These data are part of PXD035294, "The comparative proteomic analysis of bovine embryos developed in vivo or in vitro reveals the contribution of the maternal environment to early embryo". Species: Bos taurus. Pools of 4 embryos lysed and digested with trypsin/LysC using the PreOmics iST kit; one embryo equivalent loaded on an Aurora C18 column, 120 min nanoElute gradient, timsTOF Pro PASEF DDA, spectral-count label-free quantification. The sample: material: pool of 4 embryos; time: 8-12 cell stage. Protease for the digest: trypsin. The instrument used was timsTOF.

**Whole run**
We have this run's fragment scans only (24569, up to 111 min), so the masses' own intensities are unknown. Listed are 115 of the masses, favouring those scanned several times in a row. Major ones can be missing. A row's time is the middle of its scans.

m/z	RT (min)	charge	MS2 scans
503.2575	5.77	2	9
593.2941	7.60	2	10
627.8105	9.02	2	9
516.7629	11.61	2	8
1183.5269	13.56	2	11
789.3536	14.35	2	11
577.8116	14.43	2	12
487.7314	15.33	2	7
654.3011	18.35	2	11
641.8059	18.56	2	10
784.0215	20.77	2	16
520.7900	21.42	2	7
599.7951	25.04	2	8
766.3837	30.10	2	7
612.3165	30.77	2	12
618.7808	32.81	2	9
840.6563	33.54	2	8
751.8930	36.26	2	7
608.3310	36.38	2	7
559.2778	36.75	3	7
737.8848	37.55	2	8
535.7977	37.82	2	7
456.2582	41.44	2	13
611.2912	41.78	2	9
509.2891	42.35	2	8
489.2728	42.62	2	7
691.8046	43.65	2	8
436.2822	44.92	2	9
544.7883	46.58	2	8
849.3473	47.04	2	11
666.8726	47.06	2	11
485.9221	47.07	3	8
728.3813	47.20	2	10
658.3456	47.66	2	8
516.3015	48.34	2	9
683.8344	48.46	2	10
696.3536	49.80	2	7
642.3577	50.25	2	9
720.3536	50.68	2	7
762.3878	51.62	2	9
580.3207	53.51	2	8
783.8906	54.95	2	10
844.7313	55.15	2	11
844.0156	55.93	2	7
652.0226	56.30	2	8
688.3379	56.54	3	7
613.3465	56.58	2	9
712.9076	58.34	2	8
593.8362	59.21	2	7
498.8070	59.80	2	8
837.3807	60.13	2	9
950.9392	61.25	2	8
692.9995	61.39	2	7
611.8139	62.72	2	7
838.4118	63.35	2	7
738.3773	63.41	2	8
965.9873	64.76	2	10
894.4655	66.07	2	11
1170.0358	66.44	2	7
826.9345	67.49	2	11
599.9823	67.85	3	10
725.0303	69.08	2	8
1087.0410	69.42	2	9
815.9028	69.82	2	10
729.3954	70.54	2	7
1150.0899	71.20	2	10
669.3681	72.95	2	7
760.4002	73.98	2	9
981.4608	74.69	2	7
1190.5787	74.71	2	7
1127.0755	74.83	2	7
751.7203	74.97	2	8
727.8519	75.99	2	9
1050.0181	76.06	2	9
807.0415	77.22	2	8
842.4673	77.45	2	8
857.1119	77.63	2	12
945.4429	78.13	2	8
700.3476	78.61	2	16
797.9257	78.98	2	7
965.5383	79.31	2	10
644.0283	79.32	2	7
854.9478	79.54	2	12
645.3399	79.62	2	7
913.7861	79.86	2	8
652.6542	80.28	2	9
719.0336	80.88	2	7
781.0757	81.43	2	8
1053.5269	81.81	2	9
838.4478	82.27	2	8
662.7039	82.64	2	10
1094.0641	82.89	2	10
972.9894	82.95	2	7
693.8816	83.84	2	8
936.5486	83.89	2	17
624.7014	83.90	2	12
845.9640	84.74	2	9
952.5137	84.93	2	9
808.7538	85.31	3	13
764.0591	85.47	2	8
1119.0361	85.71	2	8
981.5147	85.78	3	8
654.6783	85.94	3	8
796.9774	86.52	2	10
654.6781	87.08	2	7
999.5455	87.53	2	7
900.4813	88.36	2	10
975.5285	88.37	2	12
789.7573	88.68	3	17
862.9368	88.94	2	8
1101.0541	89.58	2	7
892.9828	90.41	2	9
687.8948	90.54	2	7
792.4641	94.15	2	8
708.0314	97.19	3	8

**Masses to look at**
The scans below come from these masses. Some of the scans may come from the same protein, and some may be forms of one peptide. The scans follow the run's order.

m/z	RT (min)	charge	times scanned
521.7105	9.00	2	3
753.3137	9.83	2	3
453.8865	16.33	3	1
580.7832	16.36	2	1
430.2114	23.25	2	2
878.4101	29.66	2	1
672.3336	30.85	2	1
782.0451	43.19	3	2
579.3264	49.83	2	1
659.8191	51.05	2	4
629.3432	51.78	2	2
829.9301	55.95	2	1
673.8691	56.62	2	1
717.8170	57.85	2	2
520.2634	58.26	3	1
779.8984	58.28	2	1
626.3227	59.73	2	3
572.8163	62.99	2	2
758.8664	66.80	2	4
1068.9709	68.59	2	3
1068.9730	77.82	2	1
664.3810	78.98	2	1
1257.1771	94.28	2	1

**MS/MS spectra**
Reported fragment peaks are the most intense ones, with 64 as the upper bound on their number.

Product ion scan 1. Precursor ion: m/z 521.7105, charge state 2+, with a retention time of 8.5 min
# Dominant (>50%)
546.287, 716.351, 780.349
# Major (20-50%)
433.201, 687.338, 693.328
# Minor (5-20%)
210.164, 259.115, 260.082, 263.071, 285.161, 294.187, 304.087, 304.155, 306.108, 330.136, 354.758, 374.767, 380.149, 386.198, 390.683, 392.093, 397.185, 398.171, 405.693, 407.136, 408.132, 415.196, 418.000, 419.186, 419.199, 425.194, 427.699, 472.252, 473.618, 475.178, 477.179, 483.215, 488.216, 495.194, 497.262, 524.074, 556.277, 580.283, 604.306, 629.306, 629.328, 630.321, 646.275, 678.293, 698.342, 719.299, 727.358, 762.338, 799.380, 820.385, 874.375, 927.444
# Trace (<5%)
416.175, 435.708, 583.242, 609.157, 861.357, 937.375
Ions assigned: 433.201 = y3 +EER; 546.287 = y4 +L; 693.328 = y5 +M(ox); 780.349 = y6 +S; 390.683 = y6²⁺; 263.071 = b2 +DM(ox); 415.196 = y3-H2O; 416.175 = y3-NH3; 629.328 = y5-CH4SO; 762.338 = y6-H2O; 495.194 = internal M(ox)SM(ox)L
Best hit: DM(ox)SM(ox)LEER
P(correct): 0.98
From: Cytoskeleton-associated protein 5 (CKAP5, A0AAA9T894)

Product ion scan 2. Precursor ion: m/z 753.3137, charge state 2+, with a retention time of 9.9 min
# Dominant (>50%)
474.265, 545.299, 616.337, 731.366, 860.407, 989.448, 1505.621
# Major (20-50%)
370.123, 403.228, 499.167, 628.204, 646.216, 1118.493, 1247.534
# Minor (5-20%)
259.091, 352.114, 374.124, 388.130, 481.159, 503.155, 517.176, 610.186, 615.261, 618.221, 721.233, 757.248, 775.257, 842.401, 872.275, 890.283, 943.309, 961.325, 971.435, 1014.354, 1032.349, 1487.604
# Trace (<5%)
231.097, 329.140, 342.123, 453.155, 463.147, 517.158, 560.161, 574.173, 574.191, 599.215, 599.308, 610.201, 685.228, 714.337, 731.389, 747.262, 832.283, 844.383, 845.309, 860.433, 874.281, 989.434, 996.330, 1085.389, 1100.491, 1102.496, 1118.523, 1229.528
Ions assigned: 403.228 = y4; 474.265 = y5 +A; 545.299 = y6 +A; 616.337 = y7 +A; 731.366 = y8 +D; 860.407 = y9 +E; 989.448 = y10 +E; 1118.493 = y11 +E; 1247.534 = y12 +E; 259.091 = b2 +EE; 388.130 = b3 +E; 517.176 = b4 +E; 646.216 = b5 +E; 775.257 = b6 +E; 890.283 = b7 +D; 961.325 = b8 +A; 1032.349 = b9 +A; 599.308 = y7-NH3; 714.337 = y8-NH3; 842.401 = y9-H2O; 971.435 = y10-H2O; 1100.491 = y11-H2O; 1229.528 = y12-H2O; 615.261 = y12-H2O²⁺; 370.123 = b3-H2O; 499.167 = b4-H2O; 628.204 = b5-H2O; 757.248 = b6-H2O; 872.275 = b7-H2O; 943.309 = b8-H2O; 1014.354 = b9-H2O; 1085.389 = b10-H2O; 231.097 = a2; 618.221 = a5; 747.262 = a6; 1505.621 = parent
Best hit: EEEEEEDAAAGQAK
P(correct): 0.99
From: Calreticulin (CALR, P52193)

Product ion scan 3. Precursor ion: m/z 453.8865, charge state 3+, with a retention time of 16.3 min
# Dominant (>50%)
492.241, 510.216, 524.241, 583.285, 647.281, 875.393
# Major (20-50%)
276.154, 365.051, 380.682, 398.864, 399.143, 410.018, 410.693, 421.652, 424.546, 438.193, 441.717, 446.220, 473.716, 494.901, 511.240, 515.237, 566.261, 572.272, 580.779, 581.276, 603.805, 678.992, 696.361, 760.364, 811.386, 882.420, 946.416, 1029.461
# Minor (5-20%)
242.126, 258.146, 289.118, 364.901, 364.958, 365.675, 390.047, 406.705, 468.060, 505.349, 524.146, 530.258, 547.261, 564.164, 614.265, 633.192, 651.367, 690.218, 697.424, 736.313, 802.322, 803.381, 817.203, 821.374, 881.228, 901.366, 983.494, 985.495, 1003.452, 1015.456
Ions assigned: 276.154 = y2 +EK; 510.216 = y4 +SM(ox); 647.281 = y5 +H; 760.364 = y6 +L; 380.682 = y6²⁺; 875.393 = y7 +D; 438.193 = y7²⁺; 946.416 = y8 +A; 473.716 = y8²⁺; 524.241 = y9²⁺ +T; 580.779 = y10²⁺ +L; 258.146 = y2-H2O; 446.220 = y4-CH4SO; 811.386 = y7-CH4SO; 441.717 = y8-CH4SO²⁺; 1029.461 = y9-H2O; 492.241 = y9-CH4SO²⁺; 515.237 = y9-H2O²⁺; 572.272 = y10-NH3²⁺; 696.361 = b7-NH3
Best hit: AQLTADLHSM(ox)EK
P(correct): 0.99
From: TACC3 protein (TACC3, A6QL93)

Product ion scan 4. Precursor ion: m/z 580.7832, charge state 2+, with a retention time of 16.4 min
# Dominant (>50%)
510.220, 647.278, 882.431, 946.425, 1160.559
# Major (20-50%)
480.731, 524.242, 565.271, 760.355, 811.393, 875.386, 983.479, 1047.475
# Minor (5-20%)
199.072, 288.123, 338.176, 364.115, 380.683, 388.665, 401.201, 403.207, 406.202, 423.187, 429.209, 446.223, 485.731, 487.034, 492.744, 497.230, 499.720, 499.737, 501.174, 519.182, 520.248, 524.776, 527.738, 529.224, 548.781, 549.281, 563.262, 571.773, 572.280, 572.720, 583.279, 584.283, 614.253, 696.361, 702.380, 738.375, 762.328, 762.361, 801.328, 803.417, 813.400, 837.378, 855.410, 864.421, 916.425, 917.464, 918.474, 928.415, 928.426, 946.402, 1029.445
Relative to scan 3, the neutral mass is about 199.09 Da lighter. Shared peaks include that scan's y4, y5, y6, y6²⁺, y7, y8 and y9²⁺.
Ions assigned: 423.187 = y3 +M(ox)EK; 510.220 = y4 +S; 647.278 = y5 +H; 760.355 = y6 +L; 380.683 = y6²⁺; 875.386 = y7 +D; 946.425 = y8 +A; 1047.475 = y9 +T; 524.242 = y9²⁺; 401.201 = b4; 738.375 = b7 +LHS; 446.223 = y4-CH4SO; 583.279 = y5-CH4SO; 696.361 = y6-CH4SO; 811.393 = y7-CH4SO; 882.431 = y8-CH4SO; 928.415 = y8-H2O; 983.479 = y9-CH4SO; 548.781 = parent-CH4SO²⁺; 571.773 = parent-H2O²⁺; 1160.559 = parent; 364.115 = internal SM(ox)E; 501.174 = internal HSM(ox)E
Best hit: LTADLHSM(ox)EK
P(correct): 0.99
From: TACC3 protein (TACC3, A6QL93)

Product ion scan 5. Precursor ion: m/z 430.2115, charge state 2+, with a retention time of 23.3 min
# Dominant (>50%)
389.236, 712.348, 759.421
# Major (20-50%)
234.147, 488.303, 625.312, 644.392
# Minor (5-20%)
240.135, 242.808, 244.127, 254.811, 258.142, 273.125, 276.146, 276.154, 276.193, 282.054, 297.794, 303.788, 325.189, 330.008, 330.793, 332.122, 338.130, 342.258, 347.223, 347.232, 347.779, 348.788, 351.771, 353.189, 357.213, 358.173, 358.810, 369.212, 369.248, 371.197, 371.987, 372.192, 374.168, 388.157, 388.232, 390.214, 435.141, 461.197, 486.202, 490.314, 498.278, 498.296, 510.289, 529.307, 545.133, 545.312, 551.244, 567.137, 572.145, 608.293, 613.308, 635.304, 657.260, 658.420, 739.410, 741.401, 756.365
Ions assigned: 234.147 = y2 +SK; 347.232 = y3 +I; 510.289 = y4 +Y; 625.312 = y5 +D; 712.348 = y6 +S; 608.293 = y5-NH3; 332.122 = b3-H2O
Best hit: FSDYISK
P(correct): 0.99
From: PRA1 family protein 3 (ARL6IP5, Q5E9M1)
Probably mixed in: VDGVVLEK, charge 2, m/z 429.75; its peaks: 276.154 = y2; 389.236 = y3; 488.303 = y4; 644.392 = y6; 759.421 = y7

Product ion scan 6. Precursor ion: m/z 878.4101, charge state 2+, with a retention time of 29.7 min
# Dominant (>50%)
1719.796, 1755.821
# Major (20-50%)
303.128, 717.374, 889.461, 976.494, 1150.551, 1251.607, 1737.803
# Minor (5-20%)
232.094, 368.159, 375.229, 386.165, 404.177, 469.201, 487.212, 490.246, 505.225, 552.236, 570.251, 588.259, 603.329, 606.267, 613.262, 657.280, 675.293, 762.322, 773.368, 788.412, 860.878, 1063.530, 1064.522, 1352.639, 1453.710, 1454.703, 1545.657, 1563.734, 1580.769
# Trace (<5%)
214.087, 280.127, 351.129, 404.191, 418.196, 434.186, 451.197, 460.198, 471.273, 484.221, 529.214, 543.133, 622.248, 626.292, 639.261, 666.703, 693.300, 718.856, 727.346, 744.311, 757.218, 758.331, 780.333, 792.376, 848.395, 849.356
Ions assigned: 375.229 = y3 +DLK; 490.246 = y4 +D; 603.329 = y5 +I; 717.374 = y6 +N; 788.412 = y7 +A; 889.461 = y8 +T; 976.494 = y9 +S; 1063.530 = y10 +S; 1150.551 = y11 +S; 1251.607 = y12 +T; 1352.639 = y13 +T; 1453.710 = y14 +T; 727.346 = y14²⁺; 232.094 = b3 +SSG; 303.128 = b4 +A; 404.177 = b5 +T; 505.225 = b6 +T; 606.267 = b7 +T; 693.300 = b8 +S; 780.333 = b9 +S; 1563.734 = y16-H2O; 386.165 = b5-H2O; 487.212 = b6-H2O; 588.259 = b7-H2O; 675.293 = b8-H2O; 762.322 = b9-H2O; 849.356 = b10-H2O; 1755.821 = parent
Best hit: SSGATTTSSSTANIDDLK
P(correct): 0.99
From: Cytoskeleton-associated protein 5 (CKAP5, A0AAA9T894)

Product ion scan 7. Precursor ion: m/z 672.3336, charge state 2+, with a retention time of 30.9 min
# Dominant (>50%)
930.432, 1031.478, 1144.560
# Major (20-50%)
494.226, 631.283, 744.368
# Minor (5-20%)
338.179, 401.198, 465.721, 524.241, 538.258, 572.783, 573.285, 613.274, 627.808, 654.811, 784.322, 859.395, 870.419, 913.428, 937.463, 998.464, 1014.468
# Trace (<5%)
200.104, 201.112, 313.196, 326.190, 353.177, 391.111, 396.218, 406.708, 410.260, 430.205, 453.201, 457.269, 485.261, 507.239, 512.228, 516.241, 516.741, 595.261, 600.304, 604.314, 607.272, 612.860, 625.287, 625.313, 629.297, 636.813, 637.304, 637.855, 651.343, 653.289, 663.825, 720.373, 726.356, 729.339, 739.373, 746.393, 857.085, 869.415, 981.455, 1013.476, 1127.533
Relative to scan 3, the neutral mass is about 15.99 Da lighter. Shifted by that mass, divided by the ion's charge: that scan's y4 to 494.226, y5 to 631.283, y6 to 744.368, y7 to 859.395, y7²⁺ to 430.205.
Ions assigned: 494.226 = y4; 631.283 = y5 +H; 744.368 = y6 +L; 859.395 = y7 +D; 430.205 = y7²⁺; 930.432 = y8 +A; 465.721 = y8²⁺; 1031.478 = y9 +T; 516.241 = y9²⁺; 1144.560 = y10 +L; 572.783 = y10²⁺; 636.813 = y11²⁺ +Q; 200.104 = b2 +AQ; 937.463 = b9; 613.274 = y5-H2O; 726.356 = y6-H2O; 1013.476 = y9-H2O; 507.239 = y9-H2O²⁺; 1127.533 = y10-NH3; 627.808 = y11-H2O²⁺; 396.218 = b4-H2O; 663.825 = parent-NH3²⁺; 338.179 = internal LHS; 401.198 = internal LTAD; 516.741 = y9²⁺ 13C; 573.285 = y10²⁺ 13C
Best hit: AQLTADLHSMEK
P(correct): 0.99
From: TACC3 protein (TACC3, A6QL93)

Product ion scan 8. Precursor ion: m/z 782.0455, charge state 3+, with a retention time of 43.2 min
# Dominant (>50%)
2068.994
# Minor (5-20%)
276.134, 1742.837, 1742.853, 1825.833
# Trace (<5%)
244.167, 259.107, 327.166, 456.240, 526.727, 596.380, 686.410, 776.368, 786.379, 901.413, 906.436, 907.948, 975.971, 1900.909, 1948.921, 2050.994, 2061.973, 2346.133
Ions assigned: 244.167 = y2 +PK; 456.240 = y4 +PD; 1742.837 = y17; 1900.909 = y19 +SA; 2068.994 = y21 +PA; 276.134 = b2 +FQ; 2050.994 = y21-H2O; 259.107 = b2-NH3; 776.368 = parent-NH3³⁺; 327.166 = internal PASA
Best hit: FQPASAPAEDSVSGTLDSKPDPK
P(correct): 0.60
Other candidates: another sequence or form - 0.40
From: Cytoskeleton-associated protein 5 (CKAP5, A0AAA9T894), if the peptide is right

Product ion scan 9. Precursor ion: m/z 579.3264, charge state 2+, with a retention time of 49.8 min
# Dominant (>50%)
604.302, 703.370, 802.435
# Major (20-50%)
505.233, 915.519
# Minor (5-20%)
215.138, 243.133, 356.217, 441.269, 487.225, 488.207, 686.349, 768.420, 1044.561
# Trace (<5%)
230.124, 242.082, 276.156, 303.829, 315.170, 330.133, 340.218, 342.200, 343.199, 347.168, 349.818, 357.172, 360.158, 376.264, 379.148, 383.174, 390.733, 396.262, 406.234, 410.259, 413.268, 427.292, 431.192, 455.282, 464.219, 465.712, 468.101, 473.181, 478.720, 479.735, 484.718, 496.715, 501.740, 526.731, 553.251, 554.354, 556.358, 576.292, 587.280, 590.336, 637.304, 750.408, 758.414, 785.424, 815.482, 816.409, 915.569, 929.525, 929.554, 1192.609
Ions assigned: 347.168 = y3 +GDR; 505.233 = y5 +GT; 604.302 = y6 +V; 703.370 = y7 +V; 802.435 = y8 +V; 915.519 = y9 +I; 1044.561 = y10 +E; 243.133 = b2 +IE; 356.217 = b3 +I; 455.282 = b4 +V; 554.354 = b5 +V; 431.192 = y4-NH3; 487.225 = y5-H2O; 488.207 = y5-NH3; 587.280 = y6-NH3; 686.349 = y7-NH3; 785.424 = y8-NH3; 215.138 = a2; 427.292 = a4; 342.200 = internal EIV; 441.269 = internal EIVV
Best hit: IEIVVVGTGDR
P(correct): 0.99
From: NADH dehydrogenase [ubiquinone] 1 alpha subcomplex assembly factor 3 (NDUFAF3, Q2HJI2)

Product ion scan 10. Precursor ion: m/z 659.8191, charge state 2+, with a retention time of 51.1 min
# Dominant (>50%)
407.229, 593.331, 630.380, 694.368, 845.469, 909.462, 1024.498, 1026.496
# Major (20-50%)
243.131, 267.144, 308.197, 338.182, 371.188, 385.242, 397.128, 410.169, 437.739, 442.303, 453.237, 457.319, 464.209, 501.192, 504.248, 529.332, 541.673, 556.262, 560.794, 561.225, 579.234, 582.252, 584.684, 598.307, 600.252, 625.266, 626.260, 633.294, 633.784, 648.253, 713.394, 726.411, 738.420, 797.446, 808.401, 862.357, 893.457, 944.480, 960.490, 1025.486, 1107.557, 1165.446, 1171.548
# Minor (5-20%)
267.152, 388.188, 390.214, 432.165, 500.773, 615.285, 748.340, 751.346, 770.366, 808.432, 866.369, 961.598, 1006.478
Ions assigned: 407.229 = y3 +LM(ox)K; 593.331 = y5 +SV; 694.368 = y6 +T; 808.432 = y7 +N; 909.462 = y8 +T; 1024.498 = y9 +D; 1171.548 = y10 +F; 410.169 = b3 +FFD; 625.266 = b5 +TN; 1025.486 = b9; 442.303 = y4-CH4SO; 529.332 = y5-CH4SO; 630.380 = y6-CH4SO; 845.469 = y8-CH4SO; 960.490 = y9-CH4SO; 1006.478 = y9-H2O; 504.248 = y9-NH3²⁺; 1107.557 = y10-CH4SO; 267.152 = a2; 1026.496 = b9 13C
Best hit: FFDTNTSVLM(ox)K
P(correct): 0.99
From: Cytoskeleton-associated protein 5 (CKAP5, A0AAA9T894)

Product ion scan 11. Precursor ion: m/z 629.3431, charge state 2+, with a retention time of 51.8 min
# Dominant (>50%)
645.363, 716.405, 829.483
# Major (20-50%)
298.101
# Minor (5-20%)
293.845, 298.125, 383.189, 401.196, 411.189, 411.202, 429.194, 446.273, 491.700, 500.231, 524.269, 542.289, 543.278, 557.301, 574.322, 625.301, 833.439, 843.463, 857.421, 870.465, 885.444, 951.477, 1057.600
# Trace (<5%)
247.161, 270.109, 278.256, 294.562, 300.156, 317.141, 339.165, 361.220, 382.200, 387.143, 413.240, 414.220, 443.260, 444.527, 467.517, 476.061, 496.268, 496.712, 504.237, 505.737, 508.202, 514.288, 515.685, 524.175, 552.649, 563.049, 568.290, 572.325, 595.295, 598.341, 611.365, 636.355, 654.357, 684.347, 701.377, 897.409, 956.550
Ions assigned: 446.273 = y4; 574.322 = y5 +Q; 645.363 = y6 +A; 716.405 = y7 +A; 829.483 = y8 +L; 1057.600 = y10 +DL; 429.194 = b4; 542.289 = b5 +L; 684.347 = b7 +AA; 557.301 = y5-NH3; 298.101 = b3-H2O; 411.189 = b4-H2O; 524.269 = b5-H2O; 595.295 = b6-H2O; 413.240 = internal ADLL
Best hit: EADLLAAQSLAR
P(correct): 0.99
From: Huntingtin-interacting protein 1-related protein (HIP1R, A0AAA9TRR7)

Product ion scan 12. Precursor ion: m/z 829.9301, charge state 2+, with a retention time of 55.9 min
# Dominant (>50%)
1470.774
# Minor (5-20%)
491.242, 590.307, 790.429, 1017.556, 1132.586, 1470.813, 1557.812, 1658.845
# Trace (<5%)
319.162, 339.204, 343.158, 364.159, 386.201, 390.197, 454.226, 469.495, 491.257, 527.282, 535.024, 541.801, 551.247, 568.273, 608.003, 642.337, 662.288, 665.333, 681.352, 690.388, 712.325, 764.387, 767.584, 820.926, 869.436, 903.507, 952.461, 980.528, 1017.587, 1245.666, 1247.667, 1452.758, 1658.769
Ions assigned: 319.162 = y3 +DGK; 390.197 = y4 +A; 491.242 = y5 +T; 590.307 = y6 +V; 790.429 = y8 +TV; 903.507 = y9 +I; 1017.556 = y10 +N; 1132.586 = y11 +D; 1245.666 = y12 +L; 1470.774 = y15 +PGA; 1557.812 = y16 +S; 343.158 = b4; 527.282 = b6 +AL; 869.436 = b9 +DNI; 1452.758 = y15-H2O; 952.461 = b10-H2O; 820.926 = parent-H2O²⁺; 339.204 = internal PGAL; 454.226 = internal PGALD; 568.273 = internal PGALDN
Best hit: TSPGALDNITVVTADGK
P(correct): 0.99
From: Ribosome-recycling factor, mitochondrial (MRRF, Q0VCQ4)

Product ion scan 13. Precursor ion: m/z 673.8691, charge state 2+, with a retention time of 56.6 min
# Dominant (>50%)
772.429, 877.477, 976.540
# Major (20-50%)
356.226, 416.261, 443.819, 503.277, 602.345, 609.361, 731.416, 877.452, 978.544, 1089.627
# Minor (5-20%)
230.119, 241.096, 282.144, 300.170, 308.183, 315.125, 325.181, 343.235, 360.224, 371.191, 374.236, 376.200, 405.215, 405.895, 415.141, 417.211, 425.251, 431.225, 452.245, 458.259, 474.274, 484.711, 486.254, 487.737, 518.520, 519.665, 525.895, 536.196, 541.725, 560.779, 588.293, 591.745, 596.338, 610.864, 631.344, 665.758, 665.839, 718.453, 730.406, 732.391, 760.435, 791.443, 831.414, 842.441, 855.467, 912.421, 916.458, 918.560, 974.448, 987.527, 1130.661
Ions assigned: 374.236 = y3 +QVK; 503.277 = y4 +E; 602.345 = y5 +V; 730.406 = y6 +Q; 877.477 = y7 +F; 976.540 = y8 +V; 1089.627 = y9 +L; 371.191 = b3 +EQL; 356.226 = y3-H2O; 486.254 = y4-NH3; 452.245 = b4-H2O; 360.224 = internal LVF
Best hit: EQLVFQVEQVK
P(correct): 0.99
From: Huntingtin-interacting protein 1-related protein (HIP1R, A0AAA9TRR7)

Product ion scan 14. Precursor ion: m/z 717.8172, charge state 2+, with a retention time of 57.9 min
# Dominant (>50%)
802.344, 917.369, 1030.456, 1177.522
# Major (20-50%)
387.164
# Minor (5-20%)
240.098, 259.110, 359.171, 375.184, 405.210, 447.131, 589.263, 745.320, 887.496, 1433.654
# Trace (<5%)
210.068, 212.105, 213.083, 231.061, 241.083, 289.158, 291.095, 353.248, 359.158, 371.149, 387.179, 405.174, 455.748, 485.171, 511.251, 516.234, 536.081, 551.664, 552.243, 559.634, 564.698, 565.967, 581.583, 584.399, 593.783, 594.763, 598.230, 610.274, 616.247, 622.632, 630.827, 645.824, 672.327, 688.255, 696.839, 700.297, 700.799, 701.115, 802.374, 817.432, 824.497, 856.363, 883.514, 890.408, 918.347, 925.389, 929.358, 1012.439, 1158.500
Ions assigned: 405.210 = y3 +TER; 745.320 = y6 +D(-h2o)GW; 802.344 = y7 +G; 917.369 = y8 +D; 1030.456 = y9 +L; 1177.522 = y10 +F; 589.263 = y10²⁺; 405.174 = b3 +EQF; 1012.439 = y9-H2O; 240.098 = b2-H2O; 241.083 = b2-NH3; 387.164 = b3-H2O
Best hit: EQFLDGD(-h2o)GWTER
P(correct): 0.80
Other candidates: another sequence or form - 0.20
From: Calreticulin (CALR, P52193), if the peptide is right

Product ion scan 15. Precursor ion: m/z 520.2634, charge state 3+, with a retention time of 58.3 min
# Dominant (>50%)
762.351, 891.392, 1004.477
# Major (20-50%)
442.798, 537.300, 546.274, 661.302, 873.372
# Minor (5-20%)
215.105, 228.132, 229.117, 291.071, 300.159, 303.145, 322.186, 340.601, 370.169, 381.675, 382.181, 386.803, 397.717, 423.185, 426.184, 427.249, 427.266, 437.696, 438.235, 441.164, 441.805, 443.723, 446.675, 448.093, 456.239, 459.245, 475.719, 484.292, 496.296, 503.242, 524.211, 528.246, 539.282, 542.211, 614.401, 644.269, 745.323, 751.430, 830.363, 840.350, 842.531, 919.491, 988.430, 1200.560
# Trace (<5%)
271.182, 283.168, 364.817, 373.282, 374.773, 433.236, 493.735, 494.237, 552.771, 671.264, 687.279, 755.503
Ions assigned: 322.186 = y2 +FR; 459.245 = y3 +H; 546.274 = y4 +S; 661.302 = y5 +D; 762.351 = y6 +T; 381.675 = y6²⁺; 891.392 = y7 +E; 1004.477 = y8 +L; 228.132 = b2 +QV; 456.239 = b4 +ID; 644.269 = y5-NH3; 745.323 = y6-NH3; 873.372 = y7-H2O; 493.735 = y8-H2O²⁺; 1200.560 = y10-H2O; 438.235 = b4-H2O; 537.300 = b5-H2O; 229.117 = internal ID; 494.237 = y8-H2O²⁺ 13C
Best hit: QVIDVLETDSHFR
P(correct): 0.99
From: Nucleobindin 2 (NUCB2, F6Q8A8)

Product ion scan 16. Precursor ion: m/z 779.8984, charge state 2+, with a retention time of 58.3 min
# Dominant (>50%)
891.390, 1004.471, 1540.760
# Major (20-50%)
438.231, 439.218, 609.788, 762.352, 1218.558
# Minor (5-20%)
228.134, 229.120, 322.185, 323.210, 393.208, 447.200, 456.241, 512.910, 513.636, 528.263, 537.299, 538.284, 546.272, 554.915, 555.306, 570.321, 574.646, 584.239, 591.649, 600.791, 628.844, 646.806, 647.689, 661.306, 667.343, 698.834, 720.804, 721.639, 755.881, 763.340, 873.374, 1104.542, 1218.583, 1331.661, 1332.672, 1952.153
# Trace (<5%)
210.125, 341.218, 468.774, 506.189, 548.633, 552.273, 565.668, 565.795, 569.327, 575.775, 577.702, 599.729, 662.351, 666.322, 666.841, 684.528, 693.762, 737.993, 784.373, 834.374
The same neutral mass as scan 15, in a different charge state and at about the same time. Recurring here: scan 15's b2, b4, y2, y4, y5, y6, y7 and y8.
Ions assigned: 322.185 = y2 +FR; 546.272 = y4 +SH; 661.306 = y5 +D; 762.352 = y6 +T; 891.390 = y7 +E; 1004.471 = y8 +L; 552.273 = y9²⁺ +V; 1218.583 = y10 +D; 609.788 = y10²⁺; 1331.661 = y11 +I; 666.322 = y11²⁺; 228.134 = b2 +QV; 341.218 = b3 +I; 456.241 = b4 +D; 555.306 = b5 +V; 528.263 = y4-H2O; 873.374 = y7-H2O; 600.791 = y10-H2O²⁺; 210.125 = b2-H2O; 323.210 = b3-H2O; 438.231 = b4-H2O; 439.218 = b4-NH3; 537.299 = b5-H2O; 538.284 = b5-NH3; 1332.672 = y11 13C
Best hit: QVIDVLETDSHFR
P(correct): 0.99
From: Nucleobindin 2 (NUCB2, F6Q8A8)

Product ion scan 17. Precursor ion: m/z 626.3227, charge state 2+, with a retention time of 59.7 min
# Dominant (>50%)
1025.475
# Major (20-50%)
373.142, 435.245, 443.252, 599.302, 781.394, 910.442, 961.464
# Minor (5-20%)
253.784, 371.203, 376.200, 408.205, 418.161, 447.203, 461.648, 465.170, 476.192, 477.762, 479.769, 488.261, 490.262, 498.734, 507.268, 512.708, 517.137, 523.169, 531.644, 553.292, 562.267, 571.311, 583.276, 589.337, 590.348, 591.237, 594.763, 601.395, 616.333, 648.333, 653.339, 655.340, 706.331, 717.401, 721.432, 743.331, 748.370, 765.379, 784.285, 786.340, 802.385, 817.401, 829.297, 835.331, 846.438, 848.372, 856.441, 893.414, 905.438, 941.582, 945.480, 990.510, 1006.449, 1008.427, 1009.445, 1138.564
Ions assigned: 435.245 = y3 +M(ox)LR; 653.339 = y5 +FA; 781.394 = y6 +Q; 910.442 = y7 +E; 1025.475 = y8 +D; 1138.564 = y9 +L; 599.302 = b5; 817.401 = b7 +FA; 488.261 = y4-H2O; 717.401 = y6-CH4SO; 893.414 = y7-NH3; 1008.427 = y8-NH3; 571.311 = a5
Best hit: LLDEQFAM(ox)LR
P(correct): 0.99
From: Huntingtin-interacting protein 1-related protein (HIP1R, A0AAA9TRR7)

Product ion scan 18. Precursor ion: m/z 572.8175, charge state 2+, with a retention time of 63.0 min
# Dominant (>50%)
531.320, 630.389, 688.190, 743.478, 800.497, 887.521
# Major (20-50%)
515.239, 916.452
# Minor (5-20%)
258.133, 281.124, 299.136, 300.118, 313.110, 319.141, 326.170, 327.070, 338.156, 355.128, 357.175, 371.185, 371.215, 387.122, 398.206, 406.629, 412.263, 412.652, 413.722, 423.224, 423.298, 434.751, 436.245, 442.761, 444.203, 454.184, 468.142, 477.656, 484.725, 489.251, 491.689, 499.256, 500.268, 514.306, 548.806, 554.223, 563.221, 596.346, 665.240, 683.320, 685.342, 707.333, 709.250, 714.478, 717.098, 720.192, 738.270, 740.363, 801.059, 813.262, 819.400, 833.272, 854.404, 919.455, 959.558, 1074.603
Ions assigned: 531.320 = y5; 630.389 = y6 +V; 743.478 = y7 +L; 800.497 = y8 +G; 887.521 = y9 +S; 515.239 = b6; 685.342 = b8 +VA; 514.306 = y5-NH3
Best hit: ADASGLVAALTR
P(correct): 0.99
From: Huntingtin-interacting protein 1-related protein (HIP1R, A0AAA9TRR7)

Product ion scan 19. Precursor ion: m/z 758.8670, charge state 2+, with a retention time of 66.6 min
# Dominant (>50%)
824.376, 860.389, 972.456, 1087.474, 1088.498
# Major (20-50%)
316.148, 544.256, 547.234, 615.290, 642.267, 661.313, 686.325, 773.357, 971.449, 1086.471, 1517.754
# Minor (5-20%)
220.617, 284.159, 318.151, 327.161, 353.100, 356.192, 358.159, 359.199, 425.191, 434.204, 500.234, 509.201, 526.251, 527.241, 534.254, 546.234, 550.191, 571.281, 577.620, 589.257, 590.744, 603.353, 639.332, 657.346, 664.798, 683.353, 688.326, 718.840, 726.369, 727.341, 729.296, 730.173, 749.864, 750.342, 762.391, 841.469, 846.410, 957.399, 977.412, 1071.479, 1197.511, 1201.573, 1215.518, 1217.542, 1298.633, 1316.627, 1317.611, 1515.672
Ions assigned: 356.192 = y3 +HSI; 615.290 = y5 +C(cam)V; 686.325 = y6 +A; 773.357 = y7 +S; 860.389 = y8 +S; 1088.498 = y10 +DL; 1201.573 = y11 +L; 316.148 = b3 +TVD; 544.256 = b5 +LD; 657.346 = b6 +L; 526.251 = b5-H2O; 639.332 = b6-H2O; 726.369 = b7-H2O; 749.864 = parent-H2O²⁺
Best hit: TVDLDLSSAC(cam)VHSI
P(correct): 0.99
From: Solute carrier family 7 (Cationic amino acid transporter, y+ system), member 3 (SLC7A3, A0JNF2)
Probably mixed in: TSLEDFYLDEER, charge 2, m/z 758.84; its peaks: 546.234 = b5; 661.313 = y5; 824.376 = y6; 971.449 = y7; 1086.471 = y8; 1215.518 = y9

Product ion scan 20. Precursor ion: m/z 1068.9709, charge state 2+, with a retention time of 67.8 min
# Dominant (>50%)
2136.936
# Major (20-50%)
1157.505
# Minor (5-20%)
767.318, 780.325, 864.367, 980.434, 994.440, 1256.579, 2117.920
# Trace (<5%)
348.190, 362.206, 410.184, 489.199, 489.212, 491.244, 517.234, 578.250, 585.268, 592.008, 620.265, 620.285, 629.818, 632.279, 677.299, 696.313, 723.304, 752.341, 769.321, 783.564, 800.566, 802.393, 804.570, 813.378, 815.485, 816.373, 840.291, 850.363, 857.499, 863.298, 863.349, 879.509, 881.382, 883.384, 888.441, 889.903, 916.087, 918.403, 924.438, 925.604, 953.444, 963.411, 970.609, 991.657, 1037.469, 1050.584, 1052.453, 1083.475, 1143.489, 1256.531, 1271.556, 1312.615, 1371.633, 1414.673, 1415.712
Ions assigned: 362.206 = y3 +SQK; 491.244 = y4 +E; 620.285 = y5 +E; 767.318 = y6 +M(ox); 994.440 = y8 +QV; 1157.505 = y9 +Y; 1256.579 = y10 +V; 1414.673 = y12 +GT; 723.304 = b6; 780.325 = b7 +G; 881.382 = b8 +T; 980.434 = b9 +V; 1143.489 = b10 +Y; 1271.556 = b11 +Q; 802.393 = y7-CH4SO; 863.349 = b8-H2O; 2136.936 = parent
Best hit: IMDSFEGTVYQVM(ox)EESQK
P(correct): 0.99
From: TACC3 protein (TACC3, A6QL93)

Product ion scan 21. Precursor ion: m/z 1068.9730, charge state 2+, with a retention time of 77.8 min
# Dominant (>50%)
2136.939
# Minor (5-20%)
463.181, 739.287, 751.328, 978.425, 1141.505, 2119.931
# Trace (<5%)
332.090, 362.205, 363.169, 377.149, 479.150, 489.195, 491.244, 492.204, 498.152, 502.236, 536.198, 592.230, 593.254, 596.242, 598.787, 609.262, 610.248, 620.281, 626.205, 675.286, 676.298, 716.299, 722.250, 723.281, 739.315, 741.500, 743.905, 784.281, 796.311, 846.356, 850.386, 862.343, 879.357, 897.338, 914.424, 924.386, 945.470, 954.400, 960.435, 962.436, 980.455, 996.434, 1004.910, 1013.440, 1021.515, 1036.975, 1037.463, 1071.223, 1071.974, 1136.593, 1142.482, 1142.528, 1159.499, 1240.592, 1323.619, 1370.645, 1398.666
The same precursor as scan 20, but 10 min later. A modification may sit on another residue here, which would move the fragments between the two sites. Recurring here: that scan's y3, y4 and y5.
Ions assigned: 362.205 = y3 +SQK; 491.244 = y4 +E; 620.281 = y5 +E; 751.328 = y6 +M; 850.386 = y7 +V; 1141.505 = y9 +YQ; 1240.592 = y10 +V; 1398.666 = y12 +GT; 463.181 = b4; 610.248 = b5 +F; 739.287 = b6 +E; 796.311 = b7 +G; 996.434 = b9 +TV; 1159.499 = b10 +Y; 960.435 = y8-H2O; 1323.619 = y11-H2O; 592.230 = b5-H2O; 879.357 = b8-H2O; 978.425 = b9-H2O; 1036.975 = parent-CH4SO²⁺; 2136.939 = parent; 489.195 = internal VMEE
Best hit: IM(ox)DSFEGTVYQVMEESQK
P(correct): 0.99
From: TACC3 protein (TACC3, A6QL93)

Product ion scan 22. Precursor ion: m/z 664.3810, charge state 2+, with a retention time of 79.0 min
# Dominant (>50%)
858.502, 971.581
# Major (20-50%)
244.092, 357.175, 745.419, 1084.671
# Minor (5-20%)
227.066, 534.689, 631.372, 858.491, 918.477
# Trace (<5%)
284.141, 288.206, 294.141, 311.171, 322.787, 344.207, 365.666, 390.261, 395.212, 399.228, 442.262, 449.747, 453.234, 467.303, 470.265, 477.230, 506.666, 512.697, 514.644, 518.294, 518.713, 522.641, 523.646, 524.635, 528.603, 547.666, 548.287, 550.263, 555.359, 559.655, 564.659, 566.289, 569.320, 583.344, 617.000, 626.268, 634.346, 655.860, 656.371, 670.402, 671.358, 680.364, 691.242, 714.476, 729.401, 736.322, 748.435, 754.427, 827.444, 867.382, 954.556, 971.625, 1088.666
Ions assigned: 288.206 = y2 +LR; 518.294 = y4 +ET; 631.372 = y5 +L; 745.419 = y6 +N; 858.502 = y7 +L; 971.581 = y8 +I; 1084.671 = y9 +L; 244.092 = b2 +DQ; 357.175 = b3 +L; 470.265 = b4 +I; 583.344 = b5 +L; 954.556 = y8-NH3; 227.066 = b2-NH3; 453.234 = b4-NH3; 680.364 = b6-NH3; 442.262 = a4; 655.860 = parent-NH3²⁺
Best hit: DQLILNLETLR
P(correct): 0.99
From: PTPRF interacting protein alpha 1 (PPFIA1, F1MD37)

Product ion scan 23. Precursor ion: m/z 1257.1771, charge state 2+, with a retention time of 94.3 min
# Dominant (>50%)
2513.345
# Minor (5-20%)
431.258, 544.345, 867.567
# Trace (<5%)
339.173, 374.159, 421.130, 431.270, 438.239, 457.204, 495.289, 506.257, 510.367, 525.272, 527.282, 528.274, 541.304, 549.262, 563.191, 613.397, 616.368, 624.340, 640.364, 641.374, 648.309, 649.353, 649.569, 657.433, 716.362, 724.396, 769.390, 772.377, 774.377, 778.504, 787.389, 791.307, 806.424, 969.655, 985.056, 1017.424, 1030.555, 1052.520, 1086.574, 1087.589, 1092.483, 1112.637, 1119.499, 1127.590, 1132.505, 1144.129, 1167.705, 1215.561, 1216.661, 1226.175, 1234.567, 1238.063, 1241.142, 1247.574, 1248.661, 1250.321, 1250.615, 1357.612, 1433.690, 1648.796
Ions assigned: 431.258 = y4; 544.345 = y5 +I; 657.433 = y6 +L; 867.567 = y8 +PI; 1167.705 = y11 +SNV; 1086.574 = y20²⁺; 527.282 = b5; 640.364 = b6 +L; 787.389 = b7 +M(ox); 1132.505 = b10 +TDE; 1433.690 = b13 +TIS; 985.056 = y18-H2O²⁺; 438.239 = b4-H2O; 769.390 = b7-H2O; 1215.561 = b11-H2O; 1248.661 = parent-NH3²⁺; 2513.345 = parent
Best hit: VELNALM(ox)TDETISNVPILILGNK
P(correct): 0.99
From: Small COPII coat GTPase SAR1A (SAR1A, Q3T0D7)

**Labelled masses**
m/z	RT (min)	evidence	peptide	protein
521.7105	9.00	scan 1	DM(ox)SM(ox)LEER	CKAP5
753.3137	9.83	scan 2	EEEEEEDAAAGQAK	CALR
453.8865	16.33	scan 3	AQLTADLHSM(ox)EK	TACC3
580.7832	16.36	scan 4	LTADLHSM(ox)EK	TACC3
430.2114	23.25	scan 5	FSDYISK	ARL6IP5
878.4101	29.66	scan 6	SSGATTTSSSTANIDDLK	CKAP5
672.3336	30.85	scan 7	AQLTADLHSMEK	TACC3
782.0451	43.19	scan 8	FQPASAPAEDSVSGTLDSKPDPK (uncertain)	CKAP5, if the peptide is right
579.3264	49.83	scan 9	IEIVVVGTGDR	NDUFAF3
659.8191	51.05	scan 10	FFDTNTSVLM(ox)K	CKAP5
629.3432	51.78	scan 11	EADLLAAQSLAR	HIP1R
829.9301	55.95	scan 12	TSPGALDNITVVTADGK	MRRF
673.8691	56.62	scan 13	EQLVFQVEQVK	HIP1R
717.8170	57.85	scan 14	EQFLDGD(-h2o)GWTER (uncertain)	CALR, if the peptide is right
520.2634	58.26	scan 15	QVIDVLETDSHFR	NUCB2
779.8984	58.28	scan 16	QVIDVLETDSHFR	NUCB2
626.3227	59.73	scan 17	LLDEQFAM(ox)LR	HIP1R
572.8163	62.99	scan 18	ADASGLVAALTR	HIP1R
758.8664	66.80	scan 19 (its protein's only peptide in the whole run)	TVDLDLSSAC(cam)VHSI	SLC7A3 (rests on one peptide)
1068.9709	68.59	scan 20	IMDSFEGTVYQVM(ox)EESQK	TACC3
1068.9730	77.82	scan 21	IM(ox)DSFEGTVYQVMEESQK	TACC3
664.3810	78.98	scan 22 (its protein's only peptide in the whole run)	DQLILNLETLR	PPFIA1 (rests on one peptide)
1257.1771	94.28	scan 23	VELNALM(ox)TDETISNVPILILGNK	SAR1A

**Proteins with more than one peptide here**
- Scans 1, 6 and 10: 3 peptides of Cytoskeleton-associated protein 5 (CKAP5, A0AAA9T894). These scans cover residues 1253-1263, 1412-1419 and 2003-2020 of its 2031 residues. Scan 8 may belong here too.
- Scans 3, 4, 7, 20 and 21: 3 peptides of TACC3 protein (TACC3, A6QL93). These scans cover residues 647-664 and 681-692 of its 810 residues.
- Scans 11, 13, 17 and 18: 4 peptides of Huntingtin-interacting protein 1-related protein (HIP1R, A0AAA9TRR7). These scans cover residues 597-607, 674-685, 723-732 and 790-801 of its 1173 residues.